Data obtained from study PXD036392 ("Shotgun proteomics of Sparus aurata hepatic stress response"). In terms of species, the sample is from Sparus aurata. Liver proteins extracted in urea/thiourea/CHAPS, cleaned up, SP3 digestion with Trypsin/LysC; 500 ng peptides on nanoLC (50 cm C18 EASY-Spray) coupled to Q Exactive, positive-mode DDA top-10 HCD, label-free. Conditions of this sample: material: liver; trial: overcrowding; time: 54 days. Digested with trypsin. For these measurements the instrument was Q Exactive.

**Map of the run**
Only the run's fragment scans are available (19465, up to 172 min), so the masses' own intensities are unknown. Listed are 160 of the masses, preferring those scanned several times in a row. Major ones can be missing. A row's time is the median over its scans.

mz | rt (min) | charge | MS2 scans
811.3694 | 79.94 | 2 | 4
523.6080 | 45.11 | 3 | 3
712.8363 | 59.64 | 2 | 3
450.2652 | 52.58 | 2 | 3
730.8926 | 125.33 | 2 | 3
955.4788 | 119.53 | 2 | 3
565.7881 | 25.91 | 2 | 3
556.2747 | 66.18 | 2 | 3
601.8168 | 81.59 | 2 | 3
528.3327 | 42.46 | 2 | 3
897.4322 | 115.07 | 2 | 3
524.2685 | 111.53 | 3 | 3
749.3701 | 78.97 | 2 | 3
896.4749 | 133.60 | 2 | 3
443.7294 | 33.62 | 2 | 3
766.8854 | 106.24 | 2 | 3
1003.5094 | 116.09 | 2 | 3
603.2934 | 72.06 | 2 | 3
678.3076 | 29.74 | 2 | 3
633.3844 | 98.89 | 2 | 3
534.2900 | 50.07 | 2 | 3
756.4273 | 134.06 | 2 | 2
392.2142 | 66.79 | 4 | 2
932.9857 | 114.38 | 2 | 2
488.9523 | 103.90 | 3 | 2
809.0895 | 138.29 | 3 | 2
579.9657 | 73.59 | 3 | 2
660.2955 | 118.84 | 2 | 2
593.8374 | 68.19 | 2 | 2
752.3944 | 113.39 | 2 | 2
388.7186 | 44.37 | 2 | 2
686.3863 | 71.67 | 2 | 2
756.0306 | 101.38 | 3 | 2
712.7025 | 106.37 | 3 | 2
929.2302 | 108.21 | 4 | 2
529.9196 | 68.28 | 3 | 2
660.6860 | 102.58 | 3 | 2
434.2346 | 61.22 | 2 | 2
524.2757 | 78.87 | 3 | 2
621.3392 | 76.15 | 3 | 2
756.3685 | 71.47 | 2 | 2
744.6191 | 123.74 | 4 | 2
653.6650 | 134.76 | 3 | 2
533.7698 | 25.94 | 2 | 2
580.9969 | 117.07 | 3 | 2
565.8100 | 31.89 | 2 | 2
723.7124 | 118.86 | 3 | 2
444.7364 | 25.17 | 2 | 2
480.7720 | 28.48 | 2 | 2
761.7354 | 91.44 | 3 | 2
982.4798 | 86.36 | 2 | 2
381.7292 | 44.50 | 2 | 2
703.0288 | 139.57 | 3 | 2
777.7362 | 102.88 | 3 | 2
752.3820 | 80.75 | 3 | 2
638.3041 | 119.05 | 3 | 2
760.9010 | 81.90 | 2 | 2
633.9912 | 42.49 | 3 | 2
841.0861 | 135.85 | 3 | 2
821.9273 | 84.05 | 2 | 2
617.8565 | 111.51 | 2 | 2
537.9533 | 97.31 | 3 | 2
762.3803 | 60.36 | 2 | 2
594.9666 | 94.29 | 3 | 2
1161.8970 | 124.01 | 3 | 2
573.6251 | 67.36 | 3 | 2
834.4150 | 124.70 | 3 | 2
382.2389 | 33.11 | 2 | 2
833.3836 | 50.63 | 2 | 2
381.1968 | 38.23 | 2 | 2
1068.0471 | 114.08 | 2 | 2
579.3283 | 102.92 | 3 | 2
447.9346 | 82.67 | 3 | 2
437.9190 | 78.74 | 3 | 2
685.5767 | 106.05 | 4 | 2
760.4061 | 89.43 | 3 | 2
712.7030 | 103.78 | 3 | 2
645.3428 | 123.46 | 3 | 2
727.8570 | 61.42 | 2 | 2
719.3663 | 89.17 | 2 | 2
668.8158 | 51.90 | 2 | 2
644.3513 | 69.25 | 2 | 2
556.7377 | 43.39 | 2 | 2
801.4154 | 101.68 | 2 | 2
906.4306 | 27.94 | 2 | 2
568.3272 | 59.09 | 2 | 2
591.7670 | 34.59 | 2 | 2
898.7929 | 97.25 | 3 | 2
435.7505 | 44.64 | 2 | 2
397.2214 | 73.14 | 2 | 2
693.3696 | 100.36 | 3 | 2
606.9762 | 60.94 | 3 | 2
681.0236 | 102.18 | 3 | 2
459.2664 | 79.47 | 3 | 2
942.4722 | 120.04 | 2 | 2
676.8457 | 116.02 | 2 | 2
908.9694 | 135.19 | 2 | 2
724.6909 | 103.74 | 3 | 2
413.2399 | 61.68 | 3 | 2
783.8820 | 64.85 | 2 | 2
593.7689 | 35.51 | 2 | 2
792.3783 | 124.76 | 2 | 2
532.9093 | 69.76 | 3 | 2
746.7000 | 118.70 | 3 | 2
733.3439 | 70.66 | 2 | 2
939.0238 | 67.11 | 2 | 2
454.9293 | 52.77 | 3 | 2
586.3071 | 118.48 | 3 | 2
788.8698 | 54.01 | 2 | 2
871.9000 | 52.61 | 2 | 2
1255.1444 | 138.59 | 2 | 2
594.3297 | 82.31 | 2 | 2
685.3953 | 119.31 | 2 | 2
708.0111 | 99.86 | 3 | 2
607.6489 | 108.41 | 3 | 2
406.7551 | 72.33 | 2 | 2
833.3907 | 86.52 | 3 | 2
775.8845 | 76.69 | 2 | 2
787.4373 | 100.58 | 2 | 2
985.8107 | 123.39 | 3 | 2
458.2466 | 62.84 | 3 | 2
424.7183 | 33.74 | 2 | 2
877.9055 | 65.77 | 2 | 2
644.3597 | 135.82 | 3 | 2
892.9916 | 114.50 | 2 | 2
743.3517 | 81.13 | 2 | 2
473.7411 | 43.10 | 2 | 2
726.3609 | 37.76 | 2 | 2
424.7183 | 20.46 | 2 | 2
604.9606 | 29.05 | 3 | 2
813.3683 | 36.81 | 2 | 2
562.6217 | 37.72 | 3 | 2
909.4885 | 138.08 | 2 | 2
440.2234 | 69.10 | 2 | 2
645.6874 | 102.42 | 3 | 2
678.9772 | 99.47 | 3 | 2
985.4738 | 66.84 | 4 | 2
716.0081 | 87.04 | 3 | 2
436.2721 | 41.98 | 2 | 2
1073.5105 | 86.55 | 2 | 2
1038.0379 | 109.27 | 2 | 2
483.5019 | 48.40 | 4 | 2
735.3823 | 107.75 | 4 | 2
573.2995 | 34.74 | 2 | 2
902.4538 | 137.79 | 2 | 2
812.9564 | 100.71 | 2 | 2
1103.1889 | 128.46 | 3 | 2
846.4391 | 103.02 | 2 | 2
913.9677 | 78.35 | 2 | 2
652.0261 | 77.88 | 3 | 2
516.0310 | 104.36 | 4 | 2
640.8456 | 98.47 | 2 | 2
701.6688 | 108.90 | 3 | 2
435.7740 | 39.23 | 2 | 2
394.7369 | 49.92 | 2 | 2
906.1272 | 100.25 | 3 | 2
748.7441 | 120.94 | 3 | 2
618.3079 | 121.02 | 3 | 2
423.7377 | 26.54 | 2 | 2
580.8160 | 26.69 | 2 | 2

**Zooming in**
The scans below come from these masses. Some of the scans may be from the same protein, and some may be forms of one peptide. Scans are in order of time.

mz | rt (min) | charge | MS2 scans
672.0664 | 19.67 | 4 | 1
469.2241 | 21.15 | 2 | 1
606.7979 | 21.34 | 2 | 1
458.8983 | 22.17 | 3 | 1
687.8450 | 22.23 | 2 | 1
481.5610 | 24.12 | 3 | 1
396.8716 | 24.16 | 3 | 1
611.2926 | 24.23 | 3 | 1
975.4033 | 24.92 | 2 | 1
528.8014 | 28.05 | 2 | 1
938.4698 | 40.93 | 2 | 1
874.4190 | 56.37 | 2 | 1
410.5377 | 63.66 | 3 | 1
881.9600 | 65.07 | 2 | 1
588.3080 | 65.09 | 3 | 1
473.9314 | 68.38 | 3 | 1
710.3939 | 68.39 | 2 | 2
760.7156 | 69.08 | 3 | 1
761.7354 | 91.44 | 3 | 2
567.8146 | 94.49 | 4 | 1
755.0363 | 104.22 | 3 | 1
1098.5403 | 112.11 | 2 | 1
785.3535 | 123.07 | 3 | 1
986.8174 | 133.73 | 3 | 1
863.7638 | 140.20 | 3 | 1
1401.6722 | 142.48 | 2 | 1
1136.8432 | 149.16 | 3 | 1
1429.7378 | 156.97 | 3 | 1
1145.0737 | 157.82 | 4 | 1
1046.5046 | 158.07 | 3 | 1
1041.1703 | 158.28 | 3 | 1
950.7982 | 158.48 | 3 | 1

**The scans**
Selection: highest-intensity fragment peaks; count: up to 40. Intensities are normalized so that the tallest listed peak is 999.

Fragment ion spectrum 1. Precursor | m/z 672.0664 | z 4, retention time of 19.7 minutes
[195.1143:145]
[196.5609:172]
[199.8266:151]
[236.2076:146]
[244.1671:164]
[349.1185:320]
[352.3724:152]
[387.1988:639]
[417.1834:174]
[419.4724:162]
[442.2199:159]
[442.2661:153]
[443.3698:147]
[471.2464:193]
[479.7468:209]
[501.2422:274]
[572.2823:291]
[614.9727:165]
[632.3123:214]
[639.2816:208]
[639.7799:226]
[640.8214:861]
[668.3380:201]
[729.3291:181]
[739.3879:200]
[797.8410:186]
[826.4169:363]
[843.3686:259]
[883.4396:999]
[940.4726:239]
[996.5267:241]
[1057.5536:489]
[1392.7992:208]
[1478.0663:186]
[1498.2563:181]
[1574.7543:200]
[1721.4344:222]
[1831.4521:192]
Fragment assignments:
387.1988,y3
479.7468,b9^2
501.2422,y4
614.9727,b19^3
729.3291,y6
843.3686,y7
940.4726,b9-H2O
1057.5536,b10
Likeliest peptide: KKPVDESSSVPATGGSNSNNNNNPDR
ID confidence: 60%
Also possible: something else (confidence 40%)

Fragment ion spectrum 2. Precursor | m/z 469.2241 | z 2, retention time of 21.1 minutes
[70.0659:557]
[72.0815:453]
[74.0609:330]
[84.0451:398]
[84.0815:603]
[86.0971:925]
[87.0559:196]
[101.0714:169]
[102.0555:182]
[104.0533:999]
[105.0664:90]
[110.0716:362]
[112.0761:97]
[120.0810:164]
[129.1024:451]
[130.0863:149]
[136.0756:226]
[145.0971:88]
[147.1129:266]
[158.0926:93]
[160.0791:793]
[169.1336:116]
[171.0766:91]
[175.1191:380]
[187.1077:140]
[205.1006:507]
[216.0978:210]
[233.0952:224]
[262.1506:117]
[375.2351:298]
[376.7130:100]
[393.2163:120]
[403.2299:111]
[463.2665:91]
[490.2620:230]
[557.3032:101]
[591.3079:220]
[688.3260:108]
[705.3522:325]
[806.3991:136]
Fragment assignments:
74.0609,imm(T)
86.0971,imm(L/I)
87.0559,imm(N)
104.0533,imm(M)
158.0926,y1-NH3
175.1191,y1
205.1006,a2
216.0978,internal TN
233.0952,b2
262.1506,y2
375.2351,y3
490.2620,y4
591.3079,y5
688.3260,y6-NH3
705.3522,y6
806.3991,y7
Likeliest peptide: MTNTDLSR
ID confidence: 99%

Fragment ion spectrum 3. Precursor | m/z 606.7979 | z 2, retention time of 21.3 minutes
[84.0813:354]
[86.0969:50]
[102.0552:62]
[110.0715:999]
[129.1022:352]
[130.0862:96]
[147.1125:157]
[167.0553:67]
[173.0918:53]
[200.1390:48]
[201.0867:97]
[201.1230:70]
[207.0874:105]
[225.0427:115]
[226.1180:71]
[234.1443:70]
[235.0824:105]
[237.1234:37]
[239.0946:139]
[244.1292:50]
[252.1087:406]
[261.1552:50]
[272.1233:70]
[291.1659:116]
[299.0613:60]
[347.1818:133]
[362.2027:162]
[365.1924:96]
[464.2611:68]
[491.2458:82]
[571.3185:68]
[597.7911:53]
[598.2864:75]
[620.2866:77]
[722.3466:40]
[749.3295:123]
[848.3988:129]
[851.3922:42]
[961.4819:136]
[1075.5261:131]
Fragment assignments:
84.0813,imm(K-NH3)
86.0969,imm(L/I)
102.0552,imm(E)
110.0715,imm(H)
129.1022,y1-H2O
130.0862,y1-NH3
147.1125,y1
173.0918,internal EA-CO
201.0867,internal EA
234.1443,y2
235.0824,b2-NH3
237.1234,y5-H2O^2
252.1087,b2
291.1659,y3
347.1818,b3-H2O
362.2027,y4
365.1924,b3
464.2611,b4
491.2458,y5
597.7911,precursor-H2O^2
598.2864,precursor-NH3^2
620.2866,y6
722.3466,b6
749.3295,y7
848.3988,y8
851.3922,b7
961.4819,y9
1075.5261,y10
Likeliest peptide: HNLVEEEAGSK
ID confidence: 99%

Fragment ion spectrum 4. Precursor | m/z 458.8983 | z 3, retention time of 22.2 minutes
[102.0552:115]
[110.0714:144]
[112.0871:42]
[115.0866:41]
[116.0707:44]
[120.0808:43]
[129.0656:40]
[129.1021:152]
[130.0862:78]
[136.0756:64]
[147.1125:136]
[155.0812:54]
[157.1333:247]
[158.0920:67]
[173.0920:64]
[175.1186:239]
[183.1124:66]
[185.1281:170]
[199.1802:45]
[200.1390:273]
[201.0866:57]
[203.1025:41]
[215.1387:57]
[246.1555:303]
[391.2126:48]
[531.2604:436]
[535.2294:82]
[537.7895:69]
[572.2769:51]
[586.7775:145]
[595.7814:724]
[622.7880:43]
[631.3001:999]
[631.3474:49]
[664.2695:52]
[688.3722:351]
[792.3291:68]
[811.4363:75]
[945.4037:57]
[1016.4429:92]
Fragment assignments:
102.0552,imm(E)
112.0871,imm(R-NH3)
157.1333,a2
158.0920,y1-NH3
173.0920,internal AE-CO
175.1186,y1
185.1281,b2
201.0866,internal AE
246.1555,y2
531.2604,y8^2
535.2294,y4
586.7775,y9-H2O^2
595.7814,y9^2
622.7880,y10-NH3^2
631.3001,y10^2
664.2695,y5
792.3291,y6
Likeliest peptide: LAELRQEC(cam)EAR
ID confidence: 99%

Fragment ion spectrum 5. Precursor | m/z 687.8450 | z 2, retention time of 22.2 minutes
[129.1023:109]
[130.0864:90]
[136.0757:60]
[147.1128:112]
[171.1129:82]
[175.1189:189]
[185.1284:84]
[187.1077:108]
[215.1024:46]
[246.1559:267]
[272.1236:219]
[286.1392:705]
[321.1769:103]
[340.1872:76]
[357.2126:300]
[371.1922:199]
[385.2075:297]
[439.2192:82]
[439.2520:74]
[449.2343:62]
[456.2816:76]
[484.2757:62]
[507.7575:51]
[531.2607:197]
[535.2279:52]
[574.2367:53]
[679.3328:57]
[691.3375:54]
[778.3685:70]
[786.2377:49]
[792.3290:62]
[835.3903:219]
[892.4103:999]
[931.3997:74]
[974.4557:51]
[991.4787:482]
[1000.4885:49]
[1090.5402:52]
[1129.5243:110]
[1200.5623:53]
Same neutral mass as scan 4, in a different charge state and at about the same time. The peaks in common include that scan's b2, y1, y2, y4, y6 and y8^2.
Fragment assignments:
175.1189,y1
185.1284,b2
246.1559,y2
531.2607,y8^2
535.2279,y4
679.3328,precursor-NH3^2
792.3290,y6
931.3997,y7-NH3
1000.4885,b8
1129.5243,b9
1200.5623,b10
Likeliest peptide: LAELRQEC(cam)EAR
ID confidence: 99%

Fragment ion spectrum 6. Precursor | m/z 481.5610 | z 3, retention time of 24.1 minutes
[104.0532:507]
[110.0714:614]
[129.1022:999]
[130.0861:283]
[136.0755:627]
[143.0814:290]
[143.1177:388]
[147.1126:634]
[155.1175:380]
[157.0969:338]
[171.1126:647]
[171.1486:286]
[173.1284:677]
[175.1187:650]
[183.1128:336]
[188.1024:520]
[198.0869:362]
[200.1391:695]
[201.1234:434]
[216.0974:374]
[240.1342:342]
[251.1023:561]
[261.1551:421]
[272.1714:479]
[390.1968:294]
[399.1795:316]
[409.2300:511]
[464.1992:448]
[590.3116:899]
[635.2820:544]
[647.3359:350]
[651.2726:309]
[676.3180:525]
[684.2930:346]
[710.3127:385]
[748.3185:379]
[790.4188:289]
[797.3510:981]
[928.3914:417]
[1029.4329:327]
Fragment assignments:
104.0532,imm(M)
110.0714,imm(H)
175.1187,y1
188.1024,a2
198.0869,b2-H2O
216.0974,b2
272.1714,y2
399.1795,y7^2
409.2300,y3
635.2820,y5-H2O
710.3127,y6
797.3510,y7
928.3914,y8
1029.4329,y9
Likeliest peptide: NTVVTMSGEDHPR
ID confidence: 99%

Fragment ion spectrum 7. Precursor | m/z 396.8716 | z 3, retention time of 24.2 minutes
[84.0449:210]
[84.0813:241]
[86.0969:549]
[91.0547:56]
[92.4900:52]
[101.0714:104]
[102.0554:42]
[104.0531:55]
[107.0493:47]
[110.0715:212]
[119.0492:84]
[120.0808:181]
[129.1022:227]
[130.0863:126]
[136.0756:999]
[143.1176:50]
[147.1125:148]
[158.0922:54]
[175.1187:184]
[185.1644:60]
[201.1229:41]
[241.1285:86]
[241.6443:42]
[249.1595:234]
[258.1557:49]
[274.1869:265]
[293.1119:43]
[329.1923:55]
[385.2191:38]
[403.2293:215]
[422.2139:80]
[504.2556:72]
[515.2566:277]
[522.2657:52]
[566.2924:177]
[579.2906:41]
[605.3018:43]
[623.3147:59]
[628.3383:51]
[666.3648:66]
Fragment assignments:
84.0449,imm(E-H2O)
102.0554,imm(E)
136.0756,imm(Y)
158.0922,y1-NH3
175.1187,y1
241.1285,b2-NH3
258.1557,b2
274.1869,y2
293.1119,internal YE
385.2191,y3-H2O
403.2293,y3
504.2556,b4-H2O
522.2657,b4
566.2924,y4
605.3018,b5-H2O
623.3147,b5
Likeliest peptide: TRYTTYEVR
ID confidence: 99%

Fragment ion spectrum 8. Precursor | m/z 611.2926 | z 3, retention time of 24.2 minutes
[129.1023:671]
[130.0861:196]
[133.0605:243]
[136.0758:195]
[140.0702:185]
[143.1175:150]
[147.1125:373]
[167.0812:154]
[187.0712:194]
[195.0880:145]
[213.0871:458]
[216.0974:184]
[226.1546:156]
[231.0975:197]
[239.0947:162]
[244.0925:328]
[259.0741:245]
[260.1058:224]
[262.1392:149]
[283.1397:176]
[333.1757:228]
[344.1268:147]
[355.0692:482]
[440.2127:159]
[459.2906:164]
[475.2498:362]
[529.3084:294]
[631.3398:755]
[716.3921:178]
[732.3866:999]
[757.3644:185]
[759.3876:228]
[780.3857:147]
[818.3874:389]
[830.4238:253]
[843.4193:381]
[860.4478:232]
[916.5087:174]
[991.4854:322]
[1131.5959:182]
Fragment assignments:
129.1023,y1-H2O
130.0861,y1-NH3
147.1125,y1
216.0974,a2
244.0925,b2
459.2906,y4
716.3921,y6
916.5087,y8
1131.5959,y10
Likeliest peptide: DQGDGVESQSLQESPKK
ID confidence: 90%

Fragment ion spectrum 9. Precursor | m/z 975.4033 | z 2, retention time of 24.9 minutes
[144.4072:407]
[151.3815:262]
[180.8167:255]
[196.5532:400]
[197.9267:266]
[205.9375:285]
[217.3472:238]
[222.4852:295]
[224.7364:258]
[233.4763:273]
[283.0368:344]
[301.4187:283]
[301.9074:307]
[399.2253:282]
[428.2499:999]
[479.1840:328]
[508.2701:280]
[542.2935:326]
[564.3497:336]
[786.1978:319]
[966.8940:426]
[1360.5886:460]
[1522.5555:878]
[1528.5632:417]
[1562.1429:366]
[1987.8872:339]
Fragment assignments:
428.2499,y4
542.2935,y6
966.8940,precursor-NH3^2
1360.5886,y12
1522.5555,b13
Likeliest peptide: (ac)-SSMNQC(cam)EDREEGGPPSK
ID confidence: 60%
Also possible: something else (confidence 40%)

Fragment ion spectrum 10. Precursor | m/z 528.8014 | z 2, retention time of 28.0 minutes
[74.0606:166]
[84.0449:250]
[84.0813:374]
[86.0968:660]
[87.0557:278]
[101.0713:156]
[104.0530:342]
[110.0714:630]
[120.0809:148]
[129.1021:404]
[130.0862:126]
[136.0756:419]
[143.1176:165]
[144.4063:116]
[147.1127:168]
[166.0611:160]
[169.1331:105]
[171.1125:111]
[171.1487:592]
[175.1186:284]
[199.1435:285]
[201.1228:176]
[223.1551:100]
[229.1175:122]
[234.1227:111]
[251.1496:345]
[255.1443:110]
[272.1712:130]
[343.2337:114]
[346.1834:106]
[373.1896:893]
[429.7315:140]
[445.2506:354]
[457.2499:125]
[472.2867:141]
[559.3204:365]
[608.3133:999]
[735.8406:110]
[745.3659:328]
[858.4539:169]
Fragment assignments:
86.0968,imm(L/I)
87.0557,imm(N)
110.0714,imm(H)
136.0756,imm(Y)
171.1487,a2
175.1186,y1
199.1435,b2
223.1551,internal LH-CO
251.1496,internal LH
346.1834,y3
373.1896,y6^2
429.7315,y7^2
445.2506,y4
608.3133,y5
745.3659,y6
858.4539,y7
Likeliest peptide: VVLHYVNGR
ID confidence: 99%

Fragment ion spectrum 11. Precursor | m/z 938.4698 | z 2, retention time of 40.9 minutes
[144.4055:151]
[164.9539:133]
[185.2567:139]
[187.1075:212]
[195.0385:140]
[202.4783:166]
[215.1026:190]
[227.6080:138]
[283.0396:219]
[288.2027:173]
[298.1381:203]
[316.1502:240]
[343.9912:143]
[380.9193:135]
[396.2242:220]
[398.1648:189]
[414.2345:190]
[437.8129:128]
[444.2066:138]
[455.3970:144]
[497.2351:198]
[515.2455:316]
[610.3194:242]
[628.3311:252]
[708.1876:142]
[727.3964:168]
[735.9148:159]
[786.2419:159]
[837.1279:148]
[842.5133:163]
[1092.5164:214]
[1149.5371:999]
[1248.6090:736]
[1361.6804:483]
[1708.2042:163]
Fragment assignments:
187.1075,a2
215.1026,b2
298.1381,b3-H2O
316.1502,b3
444.2066,b5
497.2351,b6-H2O
515.2455,b6
610.3194,b7-H2O
628.3311,b7
727.3964,b8
1092.5164,y10
1149.5371,y11
1248.6090,y12
1361.6804,y13
Likeliest peptide: DVTAGALVGSDGEEQTAKK
ID confidence: 90%

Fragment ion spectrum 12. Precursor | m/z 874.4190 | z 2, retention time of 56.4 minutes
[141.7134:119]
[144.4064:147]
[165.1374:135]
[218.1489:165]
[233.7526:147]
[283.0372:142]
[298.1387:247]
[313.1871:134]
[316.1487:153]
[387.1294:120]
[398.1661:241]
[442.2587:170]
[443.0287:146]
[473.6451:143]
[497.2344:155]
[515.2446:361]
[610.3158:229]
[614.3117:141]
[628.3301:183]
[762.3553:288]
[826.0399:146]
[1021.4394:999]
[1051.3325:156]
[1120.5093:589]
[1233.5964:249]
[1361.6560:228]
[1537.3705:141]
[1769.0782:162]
Relative to scan 11, this peptide measures about 128.10 Da lighter. Shared peaks include scan 11's b3, b6 and b7. Shifted by that mass: that scan's y11 to 1021.4394 (y10 here), y12 to 1120.5093 (y11 here), y13 to 1233.5964 (y12 here).
Fragment assignments:
218.1489,y2
298.1387,b3-H2O
313.1871,internal AGAL
316.1487,b3
497.2344,b6-H2O
515.2446,b6
610.3158,b7-H2O
628.3301,b7
762.3553,y7
1021.4394,y10
1120.5093,y11
1233.5964,y12
1361.6560,y14
Likeliest peptide: DVTAGALVGSDGEEQTAK
ID confidence: 90%

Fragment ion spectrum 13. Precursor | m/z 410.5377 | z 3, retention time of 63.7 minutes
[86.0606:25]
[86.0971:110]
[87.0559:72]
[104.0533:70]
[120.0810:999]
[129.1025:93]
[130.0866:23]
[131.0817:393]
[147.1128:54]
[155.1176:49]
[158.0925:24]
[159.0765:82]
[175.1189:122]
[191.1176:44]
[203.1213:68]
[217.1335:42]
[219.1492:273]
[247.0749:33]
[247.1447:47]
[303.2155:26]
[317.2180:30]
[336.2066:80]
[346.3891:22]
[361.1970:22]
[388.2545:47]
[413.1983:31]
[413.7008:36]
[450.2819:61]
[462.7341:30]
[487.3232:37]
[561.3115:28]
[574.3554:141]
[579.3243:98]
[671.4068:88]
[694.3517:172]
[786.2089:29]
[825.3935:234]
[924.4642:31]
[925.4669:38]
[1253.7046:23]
Fragment assignments:
104.0533,imm(M)
120.0810,imm(F)
131.0817,a2
158.0925,y1-NH3
159.0765,b2
175.1189,y1
217.1335,y3-NH3^2
219.1492,internal FV-CO
247.0749,internal MD
247.1447,internal FV
303.2155,y2
413.1983,y6^2
450.2819,y3
462.7341,y7^2
561.3115,y4-H2O
579.3243,y4
694.3517,y5
825.3935,y6
924.4642,y7
Likeliest peptide: SAFVMDEFKR
ID confidence: 99%

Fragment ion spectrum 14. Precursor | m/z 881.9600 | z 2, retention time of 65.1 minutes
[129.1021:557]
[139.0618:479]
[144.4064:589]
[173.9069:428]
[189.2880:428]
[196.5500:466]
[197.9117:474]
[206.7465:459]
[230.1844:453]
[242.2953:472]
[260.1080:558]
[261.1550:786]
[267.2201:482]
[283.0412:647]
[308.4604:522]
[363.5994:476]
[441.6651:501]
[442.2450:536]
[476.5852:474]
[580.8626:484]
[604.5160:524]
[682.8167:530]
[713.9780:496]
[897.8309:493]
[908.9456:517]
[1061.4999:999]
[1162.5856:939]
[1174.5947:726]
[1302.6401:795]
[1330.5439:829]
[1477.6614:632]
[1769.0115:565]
Fragment assignments:
129.1021,y1-H2O
261.1550,y2
442.2450,b4
1061.4999,b9
1174.5947,b10
1302.6401,b11
Likeliest peptide: GLRDNFQTEIQTVNK
ID confidence: 90%

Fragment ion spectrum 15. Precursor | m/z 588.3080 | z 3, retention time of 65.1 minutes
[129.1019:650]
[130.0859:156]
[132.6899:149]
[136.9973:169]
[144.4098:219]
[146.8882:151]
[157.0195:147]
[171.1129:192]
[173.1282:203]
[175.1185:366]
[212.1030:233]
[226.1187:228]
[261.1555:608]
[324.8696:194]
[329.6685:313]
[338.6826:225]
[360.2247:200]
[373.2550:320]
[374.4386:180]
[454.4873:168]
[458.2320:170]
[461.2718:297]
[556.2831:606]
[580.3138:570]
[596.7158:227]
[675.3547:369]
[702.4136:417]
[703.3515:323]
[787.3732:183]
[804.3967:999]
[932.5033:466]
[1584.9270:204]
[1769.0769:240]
Fragment assignments:
129.1019,y1-H2O
130.0859,y1-NH3
171.1129,b2
261.1555,y2
360.2247,y3
461.2718,y4
556.2831,b5
675.3547,a6
702.4136,y6
703.3515,b6
932.5033,y8
Likeliest peptide: GLRDNFQTEIQTVNK
ID confidence: 99%

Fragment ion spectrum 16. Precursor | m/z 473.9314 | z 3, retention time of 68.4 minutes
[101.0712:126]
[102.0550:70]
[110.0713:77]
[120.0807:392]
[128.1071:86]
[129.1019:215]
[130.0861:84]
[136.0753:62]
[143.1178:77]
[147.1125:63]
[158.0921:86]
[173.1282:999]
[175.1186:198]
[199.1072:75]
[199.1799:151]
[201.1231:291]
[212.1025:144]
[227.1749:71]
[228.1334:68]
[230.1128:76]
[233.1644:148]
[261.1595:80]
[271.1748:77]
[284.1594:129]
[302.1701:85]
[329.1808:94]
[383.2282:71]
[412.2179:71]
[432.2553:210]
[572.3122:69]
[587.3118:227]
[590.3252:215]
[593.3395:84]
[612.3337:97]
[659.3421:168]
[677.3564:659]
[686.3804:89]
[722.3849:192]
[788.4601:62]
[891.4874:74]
Fragment assignments:
101.0712,imm(Q)
158.0921,y1-NH3
173.1282,a2
175.1186,y1
201.1231,b2
212.1025,internal QT-H2O
228.1334,internal VQ
230.1128,internal QT
271.1748,y2-NH3
284.1594,b3-H2O
302.1701,b3
329.1808,internal TVQ
383.2282,b4-H2O
432.2553,y4
572.3122,y6-H2O
590.3252,y6
612.3337,b6-H2O
659.3421,y7-H2O
677.3564,y7
891.4874,y9
Likeliest peptide: SITVQTISGTGSLR
ID confidence: 99%

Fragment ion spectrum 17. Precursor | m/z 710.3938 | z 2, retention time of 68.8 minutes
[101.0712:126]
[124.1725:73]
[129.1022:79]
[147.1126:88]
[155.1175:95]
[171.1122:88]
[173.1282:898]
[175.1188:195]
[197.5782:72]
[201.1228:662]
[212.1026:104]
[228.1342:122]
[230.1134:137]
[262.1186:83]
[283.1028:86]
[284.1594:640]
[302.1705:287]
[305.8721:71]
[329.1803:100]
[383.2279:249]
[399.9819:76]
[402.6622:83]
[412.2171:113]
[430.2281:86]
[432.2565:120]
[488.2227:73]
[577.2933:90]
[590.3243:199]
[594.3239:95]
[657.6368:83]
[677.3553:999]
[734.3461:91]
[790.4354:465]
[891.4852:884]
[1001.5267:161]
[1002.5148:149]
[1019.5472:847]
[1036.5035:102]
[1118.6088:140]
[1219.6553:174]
The same neutral mass as scan 16, at another charge and at about the same time. Shared peaks include scan 16's b2, b3, y1, y4, y6, y7 and y9.
Fragment assignments:
101.0712,imm(Q)
173.1282,a2
175.1188,y1
201.1228,b2
212.1026,internal QT-H2O
228.1342,internal VQ
230.1134,internal QT
284.1594,b3-H2O
302.1705,b3
329.1803,internal TVQ
383.2279,b4-H2O
430.2281,internal TVQT
432.2565,y4
590.3243,y6
677.3553,y7
790.4354,y8
891.4852,y9
1001.5267,y10-H2O
1002.5148,y10-NH3
1019.5472,y10
1118.6088,y11
1219.6553,y12
Likeliest peptide: SITVQTISGTGSLR
ID confidence: 99%

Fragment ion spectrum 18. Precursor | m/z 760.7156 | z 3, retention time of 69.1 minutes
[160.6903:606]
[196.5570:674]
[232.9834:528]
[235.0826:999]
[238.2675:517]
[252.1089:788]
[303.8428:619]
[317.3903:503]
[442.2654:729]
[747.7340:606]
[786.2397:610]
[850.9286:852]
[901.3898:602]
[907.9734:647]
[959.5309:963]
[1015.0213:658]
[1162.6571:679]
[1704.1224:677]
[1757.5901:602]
Fragment assignments:
235.0826,b2-NH3
252.1089,b2
850.9286,y15^2
959.5309,y9
1015.0213,y18^2
Likeliest peptide: NHNTINMRPQDPTAFSPLAR
ID confidence: 60%
Also possible: something else (confidence 40%)

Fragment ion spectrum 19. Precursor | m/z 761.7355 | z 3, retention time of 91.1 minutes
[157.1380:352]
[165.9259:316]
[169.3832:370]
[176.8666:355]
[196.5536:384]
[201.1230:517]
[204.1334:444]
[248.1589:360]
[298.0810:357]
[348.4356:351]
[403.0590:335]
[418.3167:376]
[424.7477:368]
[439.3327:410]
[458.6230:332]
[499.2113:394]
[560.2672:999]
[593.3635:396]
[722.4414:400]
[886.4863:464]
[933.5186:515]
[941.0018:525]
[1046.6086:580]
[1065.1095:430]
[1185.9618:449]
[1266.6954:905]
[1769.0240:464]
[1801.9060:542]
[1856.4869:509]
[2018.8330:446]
Fragment assignments:
201.1230,b2
248.1589,y2
933.5186,y9
941.0018,y19^2
1046.6086,y10
1266.6954,y12
Likeliest peptide: ISMAGVTSGNVGYLAHGIHAVTK
ID confidence: 90%

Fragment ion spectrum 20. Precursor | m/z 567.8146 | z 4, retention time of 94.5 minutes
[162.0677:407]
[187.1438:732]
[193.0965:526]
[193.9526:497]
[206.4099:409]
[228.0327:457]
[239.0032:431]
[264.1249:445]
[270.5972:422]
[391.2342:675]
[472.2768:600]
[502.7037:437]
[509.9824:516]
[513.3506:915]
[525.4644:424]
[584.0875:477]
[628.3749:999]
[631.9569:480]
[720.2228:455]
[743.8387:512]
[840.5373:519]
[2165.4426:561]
Fragment assignments:
193.0965,a2
513.3506,y4
628.3749,y5
840.5373,y7
Likeliest peptide: GYTLVSGGTENHLVLVDLRPK
ID confidence: 60%
Also possible: something else (confidence 40%)

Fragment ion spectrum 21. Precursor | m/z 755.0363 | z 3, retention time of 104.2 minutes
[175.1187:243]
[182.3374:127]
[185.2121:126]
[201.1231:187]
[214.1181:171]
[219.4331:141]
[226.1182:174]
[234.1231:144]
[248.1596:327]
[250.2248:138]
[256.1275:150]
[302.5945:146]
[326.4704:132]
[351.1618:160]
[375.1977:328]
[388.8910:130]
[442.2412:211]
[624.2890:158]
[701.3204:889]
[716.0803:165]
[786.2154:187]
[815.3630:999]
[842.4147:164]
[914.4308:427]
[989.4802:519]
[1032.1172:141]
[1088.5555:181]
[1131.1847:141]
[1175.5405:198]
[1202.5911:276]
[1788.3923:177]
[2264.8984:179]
Fragment assignments:
175.1187,y1
201.1231,internal SL
214.1181,internal VN
351.1618,y6^2
375.1977,y3
701.3204,y6
815.3630,y7
842.4147,b9
914.4308,y8
989.4802,b10
1088.5555,b11
1175.5405,y10
1202.5911,b12
Likeliest peptide: VAGHSLGYGFVNFVNPNDAER
ID confidence: 90%

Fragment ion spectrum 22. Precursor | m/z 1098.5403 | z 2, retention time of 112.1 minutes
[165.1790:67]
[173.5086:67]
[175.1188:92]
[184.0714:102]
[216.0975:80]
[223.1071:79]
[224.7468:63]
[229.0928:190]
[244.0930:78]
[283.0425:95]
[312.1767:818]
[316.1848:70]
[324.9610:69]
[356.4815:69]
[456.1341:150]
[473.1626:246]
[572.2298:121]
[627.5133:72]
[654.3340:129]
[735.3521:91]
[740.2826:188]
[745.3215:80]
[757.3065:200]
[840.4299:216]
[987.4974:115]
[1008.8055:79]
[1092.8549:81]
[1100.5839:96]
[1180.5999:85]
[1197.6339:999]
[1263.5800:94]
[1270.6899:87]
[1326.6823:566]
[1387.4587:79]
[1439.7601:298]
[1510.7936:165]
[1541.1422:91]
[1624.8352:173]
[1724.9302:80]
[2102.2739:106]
Fragment assignments:
175.1188,y1
216.0975,internal NE-CO
229.0928,b2
244.0930,internal NE
312.1767,y2
456.1341,b4-NH3
473.1626,b4
572.2298,b5
654.3340,y5
740.2826,b7-NH3
757.3065,b7
840.4299,y7
987.4974,y8
1100.5839,y9
1180.5999,y10-NH3
1197.6339,y10
1326.6823,y11
1439.7601,y12
1510.7936,y13
1624.8352,y14
Likeliest peptide: NNEDVNAIEPLFSVNIDHR
ID confidence: 99%

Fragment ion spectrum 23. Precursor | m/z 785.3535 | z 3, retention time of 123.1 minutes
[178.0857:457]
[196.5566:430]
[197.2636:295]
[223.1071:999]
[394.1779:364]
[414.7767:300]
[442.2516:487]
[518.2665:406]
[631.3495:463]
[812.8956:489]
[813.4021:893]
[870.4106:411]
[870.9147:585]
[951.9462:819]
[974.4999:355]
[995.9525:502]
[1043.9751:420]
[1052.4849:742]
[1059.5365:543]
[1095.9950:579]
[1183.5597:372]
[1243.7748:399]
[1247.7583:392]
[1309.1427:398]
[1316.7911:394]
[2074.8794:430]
Fragment assignments:
223.1071,a2
518.2665,y5
631.3495,y6
812.8956,y14^2
813.4021,y14^2 13C
870.4106,y15^2
870.9147,y15^2 13C
951.9462,y16^2
1043.9751,y18-NH3^2
1052.4849,y18^2
1059.5365,y10
1095.9950,y19^2
Likeliest peptide: YSNSYDMFMRGEEILSGAQR
ID confidence: 90%

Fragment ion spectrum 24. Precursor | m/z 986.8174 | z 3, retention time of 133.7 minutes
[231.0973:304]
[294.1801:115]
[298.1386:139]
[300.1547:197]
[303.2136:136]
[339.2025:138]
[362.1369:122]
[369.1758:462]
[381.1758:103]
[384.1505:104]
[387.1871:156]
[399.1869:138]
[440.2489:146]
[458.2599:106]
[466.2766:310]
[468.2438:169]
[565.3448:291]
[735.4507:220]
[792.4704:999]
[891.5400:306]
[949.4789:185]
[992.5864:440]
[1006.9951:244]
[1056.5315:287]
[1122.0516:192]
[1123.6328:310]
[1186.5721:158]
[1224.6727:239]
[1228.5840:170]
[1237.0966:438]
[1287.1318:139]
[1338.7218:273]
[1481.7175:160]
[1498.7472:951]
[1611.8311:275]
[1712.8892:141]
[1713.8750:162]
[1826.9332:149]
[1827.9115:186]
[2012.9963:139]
Fragment assignments:
231.0973,internal TE
300.1547,b3
303.2136,y2
362.1369,internal TEM
369.1758,b4-H2O
387.1871,b4
466.2766,y3
468.2438,b5-H2O
565.3448,y4
735.4507,y6
792.4704,y7
891.5400,y8
949.4789,y17^2
992.5864,y9
1006.9951,y18^2
1056.5315,y19^2
1122.0516,y20^2
1123.6328,y10
1186.5721,y21^2
1224.6727,y11
1228.5840,y22-NH3^2
1237.0966,y22^2
1338.7218,y12
1481.7175,y13-NH3
1498.7472,y13
1611.8311,y14
1712.8892,y15
1826.9332,y16
2012.9963,y18
Likeliest peptide: GIESVTEMVDANTIC(cam)NTMTVGGIVYKR
ID confidence: 99%

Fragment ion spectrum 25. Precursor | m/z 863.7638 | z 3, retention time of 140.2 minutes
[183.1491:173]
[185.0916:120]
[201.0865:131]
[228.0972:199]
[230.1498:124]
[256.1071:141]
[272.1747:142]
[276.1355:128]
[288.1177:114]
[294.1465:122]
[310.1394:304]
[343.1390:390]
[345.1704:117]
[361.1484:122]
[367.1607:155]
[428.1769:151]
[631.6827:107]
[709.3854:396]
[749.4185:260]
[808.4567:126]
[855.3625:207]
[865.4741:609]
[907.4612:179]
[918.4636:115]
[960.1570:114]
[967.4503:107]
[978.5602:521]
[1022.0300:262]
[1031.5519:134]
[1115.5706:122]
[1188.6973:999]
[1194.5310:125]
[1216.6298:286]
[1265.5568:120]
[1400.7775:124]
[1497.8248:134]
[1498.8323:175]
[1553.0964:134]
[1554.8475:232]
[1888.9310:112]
Fragment assignments:
201.0865,internal EA
288.1177,internal SEA
310.1394,internal PPD
343.1390,b3-H2O
361.1484,b3
367.1607,internal GPPD
709.3854,y6
749.4185,y14^2
808.4567,y7
865.4741,y8
978.5602,y9
1022.0300,y20^2
1188.6973,y11
1400.7775,y13
1497.8248,y14
1498.8323,y14 13C
1554.8475,y15
Likeliest peptide: SSWWGGVQM(ox)GPPDPILGVSEAFKK
ID confidence: 90%

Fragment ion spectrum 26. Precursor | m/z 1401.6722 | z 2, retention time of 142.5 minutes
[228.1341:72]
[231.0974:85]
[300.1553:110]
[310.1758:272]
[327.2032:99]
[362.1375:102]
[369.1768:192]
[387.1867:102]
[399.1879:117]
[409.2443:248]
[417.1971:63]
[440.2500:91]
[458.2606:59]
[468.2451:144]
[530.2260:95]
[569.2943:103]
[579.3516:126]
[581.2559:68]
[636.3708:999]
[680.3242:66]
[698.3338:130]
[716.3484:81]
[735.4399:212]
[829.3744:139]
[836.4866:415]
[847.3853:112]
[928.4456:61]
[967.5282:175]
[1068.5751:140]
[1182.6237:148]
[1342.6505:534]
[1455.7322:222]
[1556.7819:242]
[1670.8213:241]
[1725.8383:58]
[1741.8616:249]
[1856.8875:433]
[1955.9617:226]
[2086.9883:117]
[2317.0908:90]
Relative to scan 24, the neutral mass is about 156.10 Da lighter. Shared peaks include that scan's b3 and b4. Shifted by that mass: scan 24's y3 to 310.1758 (y2 here), y4 to 409.2443 (y3 here), y6 to 579.3516 (y5 here), y7 to 636.3708 (y6 here), y8 to 735.4399 (y7 here).
Fragment assignments:
228.1341,internal GGI
231.0974,internal TE
300.1553,b3
310.1758,y2
327.2032,internal VGGI
362.1375,internal TEM
369.1768,b4-H2O
387.1867,b4
409.2443,y3
417.1971,internal ESVT
468.2451,b5-H2O
569.2943,b6-H2O
579.3516,y5
636.3708,y6
698.3338,b7-H2O
716.3484,b7
735.4399,y7
829.3744,b8-H2O
836.4866,y8
847.3853,b8
928.4456,b9-H2O
967.5282,y9
1068.5751,y10
1182.6237,y11
1342.6505,y12
1455.7322,y13
1556.7819,y14
1670.8213,y15
1741.8616,y16
1856.8875,y17
1955.9617,y18
2086.9883,y19
2317.0908,y21
Likeliest peptide: GIESVTEMVDANTIC(cam)NTMTVGGIVYK
ID confidence: 99%

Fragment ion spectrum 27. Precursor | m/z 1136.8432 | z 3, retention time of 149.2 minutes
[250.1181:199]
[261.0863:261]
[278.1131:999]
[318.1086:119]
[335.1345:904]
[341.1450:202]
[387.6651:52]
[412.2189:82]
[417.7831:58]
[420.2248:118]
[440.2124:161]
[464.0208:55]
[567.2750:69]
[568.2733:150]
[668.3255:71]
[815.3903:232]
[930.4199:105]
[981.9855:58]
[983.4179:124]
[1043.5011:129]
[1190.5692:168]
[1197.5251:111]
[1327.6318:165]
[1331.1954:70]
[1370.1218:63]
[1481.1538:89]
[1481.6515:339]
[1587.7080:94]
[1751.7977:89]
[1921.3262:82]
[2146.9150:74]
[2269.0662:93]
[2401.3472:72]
Fragment assignments:
250.1181,a2
261.0863,b2-NH3
278.1131,b2
318.1086,b3-NH3
335.1345,b3
341.1450,internal PQD
440.2124,internal PQDV
567.2750,y5
568.2733,internal PQDVQ
668.3255,y6
815.3903,y7
930.4199,y8
1043.5011,y9
1190.5692,y10
1197.5251,y19^2
1327.6318,y11
1481.1538,y24^2
1587.7080,y13
Likeliest peptide: NYGIPQDVQWNDIDYMEHFLDFTFDSAK
ID confidence: 90%

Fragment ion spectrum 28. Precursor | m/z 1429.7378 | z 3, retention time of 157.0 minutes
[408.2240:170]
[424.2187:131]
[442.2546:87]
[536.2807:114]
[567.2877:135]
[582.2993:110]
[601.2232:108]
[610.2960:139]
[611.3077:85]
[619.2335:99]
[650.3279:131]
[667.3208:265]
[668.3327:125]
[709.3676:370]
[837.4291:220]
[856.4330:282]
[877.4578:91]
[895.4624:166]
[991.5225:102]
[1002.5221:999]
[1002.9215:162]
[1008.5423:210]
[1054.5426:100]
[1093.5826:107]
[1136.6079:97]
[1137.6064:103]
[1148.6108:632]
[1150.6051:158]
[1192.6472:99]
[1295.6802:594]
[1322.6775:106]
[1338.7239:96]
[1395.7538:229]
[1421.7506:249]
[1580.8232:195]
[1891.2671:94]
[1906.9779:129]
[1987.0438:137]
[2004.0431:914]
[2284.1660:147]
Fragment assignments:
408.2240,y3
424.2187,internal PPASA
536.2807,y4
567.2877,internal PQAAAQ
610.2960,internal PPASAW
650.3279,b8-H2O
667.3208,y5
668.3327,b8
837.4291,y7
877.4578,b10-H2O
895.4624,b10
991.5225,b11-NH3
1002.5221,y18^2
1008.5423,b11
1136.6079,b12
1137.6064,b12 13C
1148.6108,y10
1295.6802,y11
1322.6775,b13
1421.7506,b14
1580.8232,y13
1906.9779,y17
2004.0431,y18
2284.1660,b22
Likeliest peptide: GATPQAAAQVLQWVSFADSEIIPPASAWVFPTLGIMQFNK
ID confidence: 90%

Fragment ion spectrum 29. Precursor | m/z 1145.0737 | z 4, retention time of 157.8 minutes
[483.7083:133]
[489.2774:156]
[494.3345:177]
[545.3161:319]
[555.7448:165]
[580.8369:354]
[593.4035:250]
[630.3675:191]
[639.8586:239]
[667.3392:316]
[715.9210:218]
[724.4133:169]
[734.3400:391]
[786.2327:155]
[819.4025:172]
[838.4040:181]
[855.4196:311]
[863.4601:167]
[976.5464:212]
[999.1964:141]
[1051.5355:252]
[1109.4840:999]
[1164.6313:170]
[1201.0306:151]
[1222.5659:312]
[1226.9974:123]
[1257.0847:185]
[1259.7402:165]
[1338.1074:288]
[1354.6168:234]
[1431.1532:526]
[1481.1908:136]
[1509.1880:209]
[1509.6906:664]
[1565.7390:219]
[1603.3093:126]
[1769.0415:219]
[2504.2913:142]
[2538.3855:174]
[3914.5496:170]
Fragment assignments:
494.3345,internal PVLLA
593.4035,internal PVLLAV
667.3392,internal PLDQNV
734.3400,y5
855.4196,b8
1051.5355,b10
1109.4840,y8
1164.6313,b11
1222.5659,y9
1338.1074,y21^2
1431.1532,y22^2
1509.1880,y24^2
1509.6906,y24^2 13C
1565.7390,y25^2
Likeliest peptide: STPLDQNVPVLLAVLGVWYINFFQAETHAMLPYDQYMHR
ID confidence: 90%

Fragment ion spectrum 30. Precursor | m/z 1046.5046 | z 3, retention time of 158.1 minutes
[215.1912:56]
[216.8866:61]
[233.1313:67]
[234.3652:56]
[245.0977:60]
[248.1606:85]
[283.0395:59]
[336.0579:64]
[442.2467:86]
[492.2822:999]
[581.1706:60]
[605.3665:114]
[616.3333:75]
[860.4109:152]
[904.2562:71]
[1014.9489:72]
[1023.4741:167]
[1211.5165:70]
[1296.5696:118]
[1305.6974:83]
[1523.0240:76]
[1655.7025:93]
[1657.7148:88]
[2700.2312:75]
Fragment assignments:
248.1606,y2
492.2822,y4
605.3665,y5
860.4109,b7
1014.9489,b17^2
1023.4741,b8
1296.5696,b11
1305.6974,y11-CH4SO
Likeliest peptide: DRVMINMYSEGLMDLMEMIM(ox)LLPFTK
ID confidence: 40%
Also possible: DRVMINMYSEGLMDLMEM(ox)IMLLPFTK (confidence 40%); DRVMINMYSEGLMDLM(ox)EMIMLLPFTK (confidence 5%); something else (confidence 15%)

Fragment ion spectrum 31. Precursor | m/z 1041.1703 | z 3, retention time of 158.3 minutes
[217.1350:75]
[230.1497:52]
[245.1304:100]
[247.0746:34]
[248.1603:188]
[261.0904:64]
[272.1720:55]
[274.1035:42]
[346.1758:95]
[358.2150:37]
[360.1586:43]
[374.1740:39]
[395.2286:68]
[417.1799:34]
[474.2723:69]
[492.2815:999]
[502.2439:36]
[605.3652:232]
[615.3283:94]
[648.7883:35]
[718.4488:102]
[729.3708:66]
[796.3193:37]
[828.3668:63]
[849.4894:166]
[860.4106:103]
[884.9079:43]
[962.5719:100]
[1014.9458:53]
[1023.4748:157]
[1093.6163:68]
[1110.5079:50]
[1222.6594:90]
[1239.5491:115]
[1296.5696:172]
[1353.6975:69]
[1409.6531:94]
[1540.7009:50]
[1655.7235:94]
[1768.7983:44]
Fragment assignments:
217.1350,internal MI-CO
230.1497,y2-H2O
245.1304,internal MI
247.0746,internal MD
248.1603,y2
261.0904,internal ME
274.1035,internal SEG
346.1758,internal PFT
358.2150,internal IML
360.1586,internal LMD
374.1740,internal LME
395.2286,y3
417.1799,internal GLMD
474.2723,y4-H2O
492.2815,y4
502.2439,b4
605.3652,y5
615.3283,b5
648.7883,b11^2
718.4488,y6
729.3708,b6
828.3668,b14^2
849.4894,y7
860.4106,b7
884.9079,b15^2
962.5719,y8
1014.9458,b17^2
1023.4748,b8
1093.6163,y9
1110.5079,b9
1222.6594,y10
1239.5491,b10
1296.5696,b11
1353.6975,y11
1409.6531,b12
1540.7009,b13
1655.7235,b14
1768.7983,b15
Likeliest peptide: DRVMINMYSEGLMDLMEMIMLLPFTK
ID confidence: 99%

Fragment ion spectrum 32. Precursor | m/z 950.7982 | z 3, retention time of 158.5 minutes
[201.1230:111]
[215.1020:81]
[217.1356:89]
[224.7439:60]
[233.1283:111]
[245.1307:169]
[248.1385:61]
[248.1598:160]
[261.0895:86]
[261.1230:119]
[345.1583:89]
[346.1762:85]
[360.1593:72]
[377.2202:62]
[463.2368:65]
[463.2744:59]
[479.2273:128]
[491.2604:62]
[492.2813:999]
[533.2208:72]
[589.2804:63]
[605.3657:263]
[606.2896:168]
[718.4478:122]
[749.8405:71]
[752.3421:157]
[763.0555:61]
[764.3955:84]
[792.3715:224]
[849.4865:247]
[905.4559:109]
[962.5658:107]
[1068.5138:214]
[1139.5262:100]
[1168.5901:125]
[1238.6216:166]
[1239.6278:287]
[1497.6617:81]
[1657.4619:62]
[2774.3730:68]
Relative to scan 31, the neutral mass is about 271.12 Da lighter. Shared peaks include that scan's y2, y4, y5, y6, y7 and y8. Moved by the same mass: scan 31's b7 to 589.2804 (b5 here), b8 to 752.3421 (b6 here), b15 to 1497.6617 (b13 here).
Fragment assignments:
217.1356,internal MI-CO
245.1307,internal MI
248.1598,y2
261.0895,internal ME
346.1762,internal PFT
360.1593,internal LMD
377.2202,y3-H2O
492.2813,y4
589.2804,b5
605.3657,y5
718.4478,y6
752.3421,b6
849.4865,y7
962.5658,y8
1497.6617,b13
Likeliest peptide: VMINMYSEGLMDLMEMIMLLPFTK
ID confidence: 90%

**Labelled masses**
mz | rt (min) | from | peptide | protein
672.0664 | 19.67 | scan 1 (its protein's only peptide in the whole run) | KKPVDESSSVPATGGSNSNNNNNPDR (uncertain) | ZNF346, if the peptide is right (rests on one peptide)
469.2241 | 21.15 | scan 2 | MTNTDLSR | RPL4
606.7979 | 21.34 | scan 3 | HNLVEEEAGSK | ela3l
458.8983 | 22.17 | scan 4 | LAELRQEC(cam)EAR | sarnp
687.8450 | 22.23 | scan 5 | LAELRQEC(cam)EAR | sarnp
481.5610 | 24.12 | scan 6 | NTVVTMSGEDHPR | LRP1
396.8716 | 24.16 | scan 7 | TRYTTYEVR | SNX3
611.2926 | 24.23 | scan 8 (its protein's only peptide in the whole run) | DQGDGVESQSLQESPKK | GOLGA2 (rests on one peptide)
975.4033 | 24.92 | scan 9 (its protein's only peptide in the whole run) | (ac)-SSMNQC(cam)EDREEGGPPSK (uncertain) | B30.2/SPRY domain-containing protein (A0A671YUR1), if the peptide is right (rests on one peptide)
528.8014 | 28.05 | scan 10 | VVLHYVNGR | Glutathione S-transferase (A0A671YM61)
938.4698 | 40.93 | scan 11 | DVTAGALVGSDGEEQTAKK | GGCX
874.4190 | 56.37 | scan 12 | DVTAGALVGSDGEEQTAK | GGCX
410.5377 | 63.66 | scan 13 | SAFVMDEFKR | EEF1G
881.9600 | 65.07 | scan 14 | GLRDNFQTEIQTVNK | DARS1
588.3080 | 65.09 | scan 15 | GLRDNFQTEIQTVNK | DARS1
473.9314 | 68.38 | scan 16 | SITVQTISGTGSLR | GOT2
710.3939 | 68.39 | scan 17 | SITVQTISGTGSLR | GOT2
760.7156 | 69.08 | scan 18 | NHNTINMRPQDPTAFSPLAR (uncertain) | gaa2, if the peptide is right
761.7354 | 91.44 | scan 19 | ISMAGVTSGNVGYLAHGIHAVTK | GOT2
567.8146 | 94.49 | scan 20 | GYTLVSGGTENHLVLVDLRPK (uncertain) | a variant or close relative of SHMT2, if the peptide is right
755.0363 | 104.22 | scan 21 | VAGHSLGYGFVNFVNPNDAER | ELAVL1
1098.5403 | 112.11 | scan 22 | NNEDVNAIEPLFSVNIDHR | SSR4
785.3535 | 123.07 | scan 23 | YSNSYDMFMRGEEILSGAQR | DARS1
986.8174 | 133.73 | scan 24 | GIESVTEMVDANTIC(cam)NTMTVGGIVYKR | FABP1
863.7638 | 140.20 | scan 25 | SSWWGGVQM(ox)GPPDPILGVSEAFKK | GOT2
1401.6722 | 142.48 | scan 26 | GIESVTEMVDANTIC(cam)NTMTVGGIVYK | FABP1
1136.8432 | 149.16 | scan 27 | NYGIPQDVQWNDIDYMEHFLDFTFDSAK | gaa2
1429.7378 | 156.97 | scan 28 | GATPQAAAQVLQWVSFADSEIIPPASAWVFPTLGIMQFNK | EEF1G
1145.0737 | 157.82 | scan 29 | STPLDQNVPVLLAVLGVWYINFFQAETHAMLPYDQYMHR | GPI
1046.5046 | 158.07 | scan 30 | DRVMINMYSEGLMDLMEMIM(ox)LLPFTK (site uncertain) | Glutathione S-transferase (A0A671YM61)
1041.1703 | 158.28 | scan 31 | DRVMINMYSEGLMDLMEMIMLLPFTK | Glutathione S-transferase (A0A671YM61)
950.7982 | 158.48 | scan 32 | VMINMYSEGLMDLMEMIMLLPFTK | Glutathione S-transferase (A0A671YM61)

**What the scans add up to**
- Scans 10, 30, 31 and 32: 3 peptides of Glutathione S-transferase (LOC115596412, A0A671YM61). These scans cover residues 79-87 and 162-187 of its 297 residues.
- Scans 11 and 12: 2 peptides of Vitamin K-dependent gamma-carboxylase (GGCX, A1KXW0). These scans cover residues 5-23 of its 763 residues.
- Scans 13 and 28: 2 peptides of Eukaryotic translation elongation factor 1 gamma (EEF1G, A0A671VRJ6). These scans cover residues 86-125 and 286-295 of its 429 residues.
- Scans 14, 15 and 23: 2 peptides of Aspartate--tRNA ligase, cytoplasmic (DARS1, A0A671XKG4). These scans cover residues 346-360 and 442-461 of its 531 residues.
- Scans 16, 17, 19 and 25: 3 peptides of Aspartate aminotransferase (GOT2, A0A671UCE4). These scans cover residues 28-51, 124-137 and 406-428 of its 428 residues.
- Scans 24 and 26: 2 peptides of Fatty acid-binding protein, liver (FABP1, A0A671V0C2). These scans cover residues 175-201 of its 206 residues.